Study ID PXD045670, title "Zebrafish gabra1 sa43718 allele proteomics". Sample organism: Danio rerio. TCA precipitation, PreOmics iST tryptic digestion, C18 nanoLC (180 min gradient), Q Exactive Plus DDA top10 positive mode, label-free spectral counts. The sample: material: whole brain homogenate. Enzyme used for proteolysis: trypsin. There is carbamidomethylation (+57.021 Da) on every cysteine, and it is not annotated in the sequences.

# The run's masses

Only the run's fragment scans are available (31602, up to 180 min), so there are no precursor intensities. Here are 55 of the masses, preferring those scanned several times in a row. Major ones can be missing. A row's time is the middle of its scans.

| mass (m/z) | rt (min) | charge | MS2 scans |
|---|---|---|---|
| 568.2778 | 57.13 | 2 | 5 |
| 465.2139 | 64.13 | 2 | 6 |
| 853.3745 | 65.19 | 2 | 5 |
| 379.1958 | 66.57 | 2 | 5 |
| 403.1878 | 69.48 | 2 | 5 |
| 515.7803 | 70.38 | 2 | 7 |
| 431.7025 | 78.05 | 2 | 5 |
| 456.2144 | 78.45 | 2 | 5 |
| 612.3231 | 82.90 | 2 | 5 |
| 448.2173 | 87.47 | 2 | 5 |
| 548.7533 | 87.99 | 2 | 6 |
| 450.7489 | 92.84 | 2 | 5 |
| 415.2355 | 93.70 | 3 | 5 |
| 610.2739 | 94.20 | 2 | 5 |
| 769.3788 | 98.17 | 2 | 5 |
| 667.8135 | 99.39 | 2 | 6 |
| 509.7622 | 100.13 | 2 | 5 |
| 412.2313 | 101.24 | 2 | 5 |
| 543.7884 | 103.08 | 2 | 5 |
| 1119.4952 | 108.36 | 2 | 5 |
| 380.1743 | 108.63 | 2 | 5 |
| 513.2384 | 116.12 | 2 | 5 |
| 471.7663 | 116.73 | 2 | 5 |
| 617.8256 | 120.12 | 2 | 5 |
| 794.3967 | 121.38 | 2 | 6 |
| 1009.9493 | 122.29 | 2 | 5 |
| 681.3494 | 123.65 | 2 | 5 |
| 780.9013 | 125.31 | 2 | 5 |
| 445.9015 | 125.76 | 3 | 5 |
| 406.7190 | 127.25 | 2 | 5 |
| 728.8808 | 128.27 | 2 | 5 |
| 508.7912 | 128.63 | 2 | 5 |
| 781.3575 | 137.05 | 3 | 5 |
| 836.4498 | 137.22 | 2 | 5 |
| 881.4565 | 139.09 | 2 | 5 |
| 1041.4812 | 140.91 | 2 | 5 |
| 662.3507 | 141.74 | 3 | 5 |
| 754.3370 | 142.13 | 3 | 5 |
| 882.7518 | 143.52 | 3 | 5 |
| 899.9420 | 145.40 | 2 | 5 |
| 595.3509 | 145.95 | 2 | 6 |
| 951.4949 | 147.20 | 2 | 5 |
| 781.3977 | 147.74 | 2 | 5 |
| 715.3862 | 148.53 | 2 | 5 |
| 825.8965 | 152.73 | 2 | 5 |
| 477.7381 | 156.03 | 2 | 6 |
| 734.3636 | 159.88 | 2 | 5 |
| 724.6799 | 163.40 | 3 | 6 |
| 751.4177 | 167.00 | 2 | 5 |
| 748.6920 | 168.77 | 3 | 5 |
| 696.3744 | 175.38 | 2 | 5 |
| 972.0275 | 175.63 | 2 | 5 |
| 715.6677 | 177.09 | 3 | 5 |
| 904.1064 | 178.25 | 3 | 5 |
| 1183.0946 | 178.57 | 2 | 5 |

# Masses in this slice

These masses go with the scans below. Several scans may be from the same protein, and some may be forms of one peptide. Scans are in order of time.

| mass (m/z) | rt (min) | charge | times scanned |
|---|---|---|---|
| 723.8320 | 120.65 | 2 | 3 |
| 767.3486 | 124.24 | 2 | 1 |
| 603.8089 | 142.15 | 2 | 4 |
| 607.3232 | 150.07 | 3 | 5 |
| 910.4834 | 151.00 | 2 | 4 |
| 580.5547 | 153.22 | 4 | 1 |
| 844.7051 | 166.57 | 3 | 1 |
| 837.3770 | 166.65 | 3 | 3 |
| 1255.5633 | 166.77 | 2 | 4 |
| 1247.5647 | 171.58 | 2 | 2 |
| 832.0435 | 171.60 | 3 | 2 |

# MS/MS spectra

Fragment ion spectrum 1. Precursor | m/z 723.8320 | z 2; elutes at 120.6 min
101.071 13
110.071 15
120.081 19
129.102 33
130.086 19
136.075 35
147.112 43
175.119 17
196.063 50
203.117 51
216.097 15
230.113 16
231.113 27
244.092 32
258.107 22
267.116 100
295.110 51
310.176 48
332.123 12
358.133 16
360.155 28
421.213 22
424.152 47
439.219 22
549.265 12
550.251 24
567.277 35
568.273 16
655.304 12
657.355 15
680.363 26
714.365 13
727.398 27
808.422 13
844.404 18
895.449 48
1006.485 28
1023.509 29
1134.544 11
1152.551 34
Candidate: M(+15.99)FEQSQIQEYK
Confidence: secure, 99%
Next best: none in contention
Interpreted peaks: immonium Q at 101.071, immonium F at 120.081, y1-H2O at 129.102, y1-NH3 at 130.086, immonium Y at 136.075, y1 at 147.112, internal QS at 216.097, internal EQ-CO at 230.113, b2-CH4SO at 231.113, internal EQ at 258.107, a2 at 267.116, b2 at 295.110, y2 at 310.176, b3-CH4SO at 360.155, b3 at 424.152, y3 at 439.219, y4-H2O at 549.265, y4-NH3 at 550.251, y4 at 567.277, y5 at 680.363, y6 at 808.422, y7 at 895.449, y8-NH3 at 1006.485, y8 at 1023.509, y9-H2O at 1134.544, y9 at 1152.551

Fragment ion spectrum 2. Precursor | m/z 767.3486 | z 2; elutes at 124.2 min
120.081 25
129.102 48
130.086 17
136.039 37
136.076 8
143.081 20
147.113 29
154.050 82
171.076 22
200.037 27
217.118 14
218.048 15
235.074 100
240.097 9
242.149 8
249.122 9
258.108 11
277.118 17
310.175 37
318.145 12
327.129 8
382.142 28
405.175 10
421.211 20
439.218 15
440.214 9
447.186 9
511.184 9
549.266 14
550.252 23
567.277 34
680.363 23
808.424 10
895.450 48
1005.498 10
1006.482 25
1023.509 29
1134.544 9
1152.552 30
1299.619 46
Relative to scan 1, this peptide measures about 87.03 Da heavier. The peaks in common include that scan's y2, y3, y4, y5, y6, y7, y8 and y9. Moved by the same mass: that scan's b2 to 382.142 (b3 here), b3 to 511.184 (b4 here).
Candidate: SM(+15.99)FEQSQIQEYK
Confidence: secure, 99%
Next best: none in contention
Interpreted peaks: immonium F at 120.081, y1-H2O at 129.102, y1-NH3 at 130.086, immonium Y at 136.076, y1 at 147.113, b2-CH4SO at 171.076, b2 at 235.074, internal EQ-H2O at 240.097, internal QI at 242.149, internal FE-CO at 249.122, internal EQ at 258.108, internal FE at 277.118, y2 at 310.175, b3-CH4SO at 318.145, b3 at 382.142, internal FEQ at 405.175, y3-H2O at 421.211, y3 at 439.218, b4-CH4SO at 447.186, b4 at 511.184, y4-H2O at 549.266, y4-NH3 at 550.252, y4 at 567.277, y5 at 680.363, y6 at 808.424, y7 at 895.450, y8-H2O at 1005.498, y8-NH3 at 1006.482, y8 at 1023.509, y9-H2O at 1134.544, y9 at 1152.552, y10 at 1299.619

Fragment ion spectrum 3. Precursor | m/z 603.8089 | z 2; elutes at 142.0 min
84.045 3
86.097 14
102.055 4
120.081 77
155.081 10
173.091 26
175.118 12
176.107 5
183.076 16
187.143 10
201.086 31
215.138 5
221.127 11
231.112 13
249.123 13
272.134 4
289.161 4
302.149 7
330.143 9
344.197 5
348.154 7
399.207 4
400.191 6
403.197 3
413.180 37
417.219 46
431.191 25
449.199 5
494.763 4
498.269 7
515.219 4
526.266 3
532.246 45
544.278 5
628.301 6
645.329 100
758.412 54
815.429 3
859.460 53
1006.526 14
Candidate: EAFTIIDQNR
Confidence: secure, 99%
Next best: none in contention
Interpreted peaks: immonium E-H2O at 84.045, immonium L/I at 86.097, a1 at 102.055, immonium F at 120.081, a2 at 173.091, y1 at 175.118, b2-H2O at 183.076, internal TI-CO at 187.143, b2 at 201.086, internal TI at 215.138, internal FT-CO at 221.127, internal FT-H2O at 231.112, internal FT at 249.123, y2-NH3 at 272.134, y2 at 289.161, b3-H2O at 330.143, b3 at 348.154, y3-H2O at 399.207, y3-NH3 at 400.191, y3 at 417.219, b4-H2O at 431.191, b4 at 449.199, y8-H2O 2+ at 494.763, y4-NH3 at 515.219, y4 at 532.246, b5-H2O at 544.278, y5-NH3 at 628.301, y5 at 645.329, y6 at 758.412, y7 at 859.460, y8 at 1006.526

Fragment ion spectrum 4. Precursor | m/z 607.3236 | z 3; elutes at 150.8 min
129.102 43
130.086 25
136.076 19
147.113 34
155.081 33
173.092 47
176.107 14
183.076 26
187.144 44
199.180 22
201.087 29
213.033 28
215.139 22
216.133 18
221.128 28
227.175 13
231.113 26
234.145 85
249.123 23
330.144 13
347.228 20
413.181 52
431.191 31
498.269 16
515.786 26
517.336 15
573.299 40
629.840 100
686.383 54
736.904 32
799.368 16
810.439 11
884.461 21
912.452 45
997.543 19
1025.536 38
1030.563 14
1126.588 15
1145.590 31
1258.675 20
Compared with scan 3, the neutral mass is about 613.35 Da heavier. The peaks in common include that scan's b2. Shifted by that mass: that scan's y3 to 1030.563 (y9 here), y4 to 1145.590 (y10 here), y5 to 1258.675 (y11 here).
Candidate: EAFTIIDQNRDGIISK
Confidence: secure, 99%
Next best: none in contention
Interpreted peaks: y1-H2O at 129.102, y1-NH3 at 130.086, y1 at 147.113, a2 at 173.092, b2-H2O at 183.076, internal TI-CO at 187.144, internal II-CO at 199.180, b2 at 201.087, internal TI at 215.139, y2-H2O at 216.133, internal FT-CO at 221.128, internal II at 227.175, internal FT-H2O at 231.113, y2 at 234.145, internal FT at 249.123, b3-H2O at 330.144, y3 at 347.228, b4-H2O at 431.191, y9 2+ at 515.786, y5 at 517.336, y10 2+ at 573.299, y11 2+ at 629.840, y12 2+ at 686.383, y13 2+ at 736.904, y14 2+ at 810.439, y9 at 1030.563, y10 at 1145.590, y11 at 1258.675

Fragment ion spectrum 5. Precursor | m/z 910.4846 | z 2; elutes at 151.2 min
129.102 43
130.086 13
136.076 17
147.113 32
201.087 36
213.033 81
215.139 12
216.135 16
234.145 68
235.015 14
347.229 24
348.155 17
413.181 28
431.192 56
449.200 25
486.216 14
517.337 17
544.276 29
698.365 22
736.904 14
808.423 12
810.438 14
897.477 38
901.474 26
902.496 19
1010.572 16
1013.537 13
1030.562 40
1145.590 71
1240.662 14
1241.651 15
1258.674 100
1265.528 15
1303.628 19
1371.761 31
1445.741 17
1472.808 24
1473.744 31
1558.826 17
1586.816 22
The same neutral mass as scan 4, at another charge and at about the same time. Recurring here: scan 4's y2, y3, y5, y9, y10, y11, y13 2+ and y14 2+.
Candidate: EAFTIIDQNRDGIISK
Confidence: secure, 99%
Next best: none in contention
Interpreted peaks: y1-H2O at 129.102, y1-NH3 at 130.086, y1 at 147.113, b2 at 201.087, internal TI at 215.139, y2-H2O at 216.135, y2 at 234.145, y3 at 347.229, b3 at 348.155, b4-H2O at 431.192, b4 at 449.200, y5 at 517.337, b5-H2O at 544.276, y13 2+ at 736.904, y14 2+ at 810.438, precursor-H2O 2+ at 901.474, y8 at 902.496, y9-NH3 at 1013.537, y9 at 1030.562, y10 at 1145.590, y11-H2O at 1240.662, y11-NH3 at 1241.651, y11 at 1258.674, b11 at 1303.628, y12 at 1371.761, a13 at 1445.741, y13 at 1472.808, b13 at 1473.744, a14 at 1558.826, b14 at 1586.816

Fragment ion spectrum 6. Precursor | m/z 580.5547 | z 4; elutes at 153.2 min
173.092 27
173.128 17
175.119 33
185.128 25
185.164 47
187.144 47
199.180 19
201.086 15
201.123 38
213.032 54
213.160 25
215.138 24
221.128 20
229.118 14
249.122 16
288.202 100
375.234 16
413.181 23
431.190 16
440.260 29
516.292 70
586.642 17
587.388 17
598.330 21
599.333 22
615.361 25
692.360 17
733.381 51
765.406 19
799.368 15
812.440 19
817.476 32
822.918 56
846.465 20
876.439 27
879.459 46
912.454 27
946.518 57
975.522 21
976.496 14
Against scan 5, the neutral mass is about 499.24 Da heavier. Recurring here: scan 5's b2. Moved by the same mass: that scan's y2 to 733.381 (y6 here), y3 to 846.465 (y7 here).
Candidate: EAFTIIDQNRDGIISKDDLR
Confidence: probable, 90%
Next best: none in contention
Interpreted peaks: a2 at 173.092, y1 at 175.119, b2 at 201.086, y2 at 288.202, b4-H2O at 431.190, y15 3+ at 586.642, y6 at 733.381, y13 2+ at 765.406, y14 2+ at 822.918, y7 at 846.465, y15 2+ at 879.459
Looks chimeric with: VLETELVSLR, charge 2, m/z 579.84; its peaks: b2 at 213.160, y3 at 375.234, y5 at 587.388, y7 at 817.476, y8 at 946.518

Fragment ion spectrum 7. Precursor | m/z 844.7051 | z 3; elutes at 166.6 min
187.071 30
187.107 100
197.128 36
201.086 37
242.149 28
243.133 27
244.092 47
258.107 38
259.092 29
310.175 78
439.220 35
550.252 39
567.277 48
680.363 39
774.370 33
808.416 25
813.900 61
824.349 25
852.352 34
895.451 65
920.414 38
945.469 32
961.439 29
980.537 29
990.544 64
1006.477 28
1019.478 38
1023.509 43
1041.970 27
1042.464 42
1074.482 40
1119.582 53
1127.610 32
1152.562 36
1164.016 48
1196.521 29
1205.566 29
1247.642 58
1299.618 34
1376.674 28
Candidate: unidentified

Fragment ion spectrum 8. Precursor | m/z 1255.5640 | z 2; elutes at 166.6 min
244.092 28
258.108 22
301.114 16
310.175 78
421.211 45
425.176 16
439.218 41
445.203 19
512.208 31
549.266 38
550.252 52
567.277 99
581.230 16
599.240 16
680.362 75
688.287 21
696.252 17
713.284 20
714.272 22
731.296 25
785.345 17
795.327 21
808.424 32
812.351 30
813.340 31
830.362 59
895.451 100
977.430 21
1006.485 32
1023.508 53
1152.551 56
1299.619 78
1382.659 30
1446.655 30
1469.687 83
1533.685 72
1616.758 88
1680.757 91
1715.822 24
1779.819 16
Against scan 2, the neutral mass is about 976.43 Da heavier. Recurring here: scan 2's y3, y4, y5, y6, y7, y8, y9 and y10.
Candidate: AAGGEGSSNVFSM(+15.99)FEQSQIQEYK
Confidence: secure, 99%
Next best: none in contention
Interpreted peaks: internal GGE at 244.092, internal EQ at 258.108, internal GGEG at 301.114, y2 at 310.175, y3-H2O at 421.211, b6-H2O at 425.176, y3 at 439.218, b7-H2O at 512.208, y4-H2O at 549.266, y4-NH3 at 550.252, y4 at 567.277, b8-H2O at 599.240, y5 at 680.362, b9-H2O at 713.284, b9-NH3 at 714.272, b9 at 731.296, y6 at 808.424, b10-H2O at 812.351, b10-NH3 at 813.340, b10 at 830.362, y7 at 895.451, b11 at 977.430, y8-NH3 at 1006.485, y8 at 1023.508, y9 at 1152.551, y10 at 1299.619, y11-CH4SO at 1382.659, y11 at 1446.655, y12-CH4SO at 1469.687, y12 at 1533.685, y13-CH4SO at 1616.758, y13 at 1680.757, y14-CH4SO at 1715.822, y14 at 1779.819

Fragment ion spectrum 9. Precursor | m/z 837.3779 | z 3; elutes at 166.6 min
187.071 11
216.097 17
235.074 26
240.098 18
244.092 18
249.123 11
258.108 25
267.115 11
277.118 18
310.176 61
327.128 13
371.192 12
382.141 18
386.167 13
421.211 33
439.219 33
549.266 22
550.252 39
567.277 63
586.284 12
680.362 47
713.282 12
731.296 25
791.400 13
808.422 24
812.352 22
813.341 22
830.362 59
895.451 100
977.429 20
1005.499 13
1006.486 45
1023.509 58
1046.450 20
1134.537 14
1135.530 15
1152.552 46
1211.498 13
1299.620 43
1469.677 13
The same neutral mass as scan 8, in a different charge state and at about the same time. Shared peaks include that scan's y3, y4, y5, y6, y7, y8, y9 and y10.
Candidate: AAGGEGSSNVFSM(+15.99)FEQSQIQEYK
Confidence: secure, 99%
Next best: none in contention
Interpreted peaks: internal GE at 187.071, internal QS at 216.097, internal SM(+15.99) at 235.074, internal EQ-H2O at 240.098, internal GGE at 244.092, internal FE-CO at 249.123, internal EQ at 258.108, internal FE at 277.118, y2 at 310.176, internal IQE at 371.192, internal FSM(+15.99) at 382.141, b5 at 386.167, y3-H2O at 421.211, y3 at 439.219, y4-H2O at 549.266, y4-NH3 at 550.252, y4 at 567.277, y5 at 680.362, b9-H2O at 713.282, b9 at 731.296, y6-NH3 at 791.400, y6 at 808.422, b10-H2O at 812.352, b10-NH3 at 813.341, b10 at 830.362, y7 at 895.451, b11 at 977.429, y8-H2O at 1005.499, y8-NH3 at 1006.486, y8 at 1023.509, b12-H2O at 1046.450, y9-H2O at 1134.537, y9-NH3 at 1135.530, y9 at 1152.552, b13 at 1211.498, y10 at 1299.620

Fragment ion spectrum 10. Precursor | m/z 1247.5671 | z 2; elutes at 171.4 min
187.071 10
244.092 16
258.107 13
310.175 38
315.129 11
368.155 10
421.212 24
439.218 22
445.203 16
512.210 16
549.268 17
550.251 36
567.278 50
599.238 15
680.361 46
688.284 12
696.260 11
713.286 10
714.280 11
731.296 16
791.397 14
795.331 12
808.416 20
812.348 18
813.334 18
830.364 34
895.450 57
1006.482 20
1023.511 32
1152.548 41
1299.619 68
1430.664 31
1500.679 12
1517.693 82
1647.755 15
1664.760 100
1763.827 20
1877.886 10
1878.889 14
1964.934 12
Against scan 9, the neutral mass is about 15.99 Da lighter. Shared peaks include that scan's y3, y4, y5, y6, y7, y8, y9 and y10.
Candidate: AAGGEGSSNVFSMFEQSQIQEYK
Confidence: secure, 99%
Next best: none in contention
Interpreted peaks: internal GE at 187.071, internal GGE at 244.092, internal EQ at 258.107, y2 at 310.175, internal AGGE at 315.129, b5-H2O at 368.155, y3-H2O at 421.212, y3 at 439.218, b7-H2O at 512.210, y4-H2O at 549.268, y4-NH3 at 550.251, y4 at 567.278, b8-H2O at 599.238, y5 at 680.361, b9-H2O at 713.286, b9 at 731.296, y6-NH3 at 791.397, y6 at 808.416, b10-H2O at 812.348, b10-NH3 at 813.334, b10 at 830.364, y7 at 895.450, y8-NH3 at 1006.482, y8 at 1023.511, y9 at 1152.548, y10 at 1299.619, y11 at 1430.664, y12-NH3 at 1500.679, y12 at 1517.693, y13 at 1664.760, y14 at 1763.827, y15 at 1877.886, y15 M+1 at 1878.889

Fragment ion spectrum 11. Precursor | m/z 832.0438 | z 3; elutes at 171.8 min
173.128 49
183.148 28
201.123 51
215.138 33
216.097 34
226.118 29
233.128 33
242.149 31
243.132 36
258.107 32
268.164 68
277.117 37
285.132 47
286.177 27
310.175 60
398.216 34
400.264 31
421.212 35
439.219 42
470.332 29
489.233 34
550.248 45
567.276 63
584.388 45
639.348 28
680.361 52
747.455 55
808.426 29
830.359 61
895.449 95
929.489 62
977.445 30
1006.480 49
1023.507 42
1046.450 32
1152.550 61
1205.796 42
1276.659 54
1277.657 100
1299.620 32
The same neutral mass as scan 10, in a different charge state and at about the same time. Shared peaks include scan 10's y3, y4, y5, y6, y7, y8, y9 and y10.
Candidate: AAGGEGSSNVFSMFEQSQIQEYK
Confidence: secure, 99%
Next best: none in contention
Interpreted peaks: internal QS at 216.097, internal QI at 242.149, internal EQ at 258.107, internal FE at 277.117, y2 at 310.175, y3-H2O at 421.212, y3 at 439.219, y4-NH3 at 550.248, y4 at 567.276, y5 at 680.361, y6 at 808.426, b10 at 830.359, y7 at 895.449, y8-NH3 at 1006.480, y8 at 1023.507, b12-H2O at 1046.450, y9 at 1152.550, y10 at 1299.620

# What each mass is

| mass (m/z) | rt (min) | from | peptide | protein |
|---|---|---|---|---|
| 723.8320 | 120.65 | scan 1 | M(+15.99)FEQSQIQEYK | mylpfa (or a close relative) |
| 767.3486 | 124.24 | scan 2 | SM(+15.99)FEQSQIQEYK | mylpfa (or a close relative) |
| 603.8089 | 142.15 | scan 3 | EAFTIIDQNR | mylpfa (or a close relative) |
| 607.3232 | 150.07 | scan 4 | EAFTIIDQNRDGIISK | mylpfa (or a close relative) |
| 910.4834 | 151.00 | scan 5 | EAFTIIDQNRDGIISK | mylpfa (or a close relative) |
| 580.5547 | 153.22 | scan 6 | EAFTIIDQNRDGIISKDDLR | mylpfa (or a close relative) |
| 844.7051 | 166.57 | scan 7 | no label | - |
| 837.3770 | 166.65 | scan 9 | AAGGEGSSNVFSM(+15.99)FEQSQIQEYK | mylpfa |
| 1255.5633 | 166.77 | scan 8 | AAGGEGSSNVFSM(+15.99)FEQSQIQEYK | mylpfa |
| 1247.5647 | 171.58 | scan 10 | AAGGEGSSNVFSMFEQSQIQEYK | mylpfa |
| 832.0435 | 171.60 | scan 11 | AAGGEGSSNVFSMFEQSQIQEYK | mylpfa |

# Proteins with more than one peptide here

- Scans 1, 2, 3, 4, 5, 6, 8, 9, 10 and 11: 6 peptides of Myosin regulatory light chain 2, skeletal muscle isoform A (mylpfa, O93409). These scans cover residues 10-52 of its 169 residues. 5 of the peptides could also come from a close relative.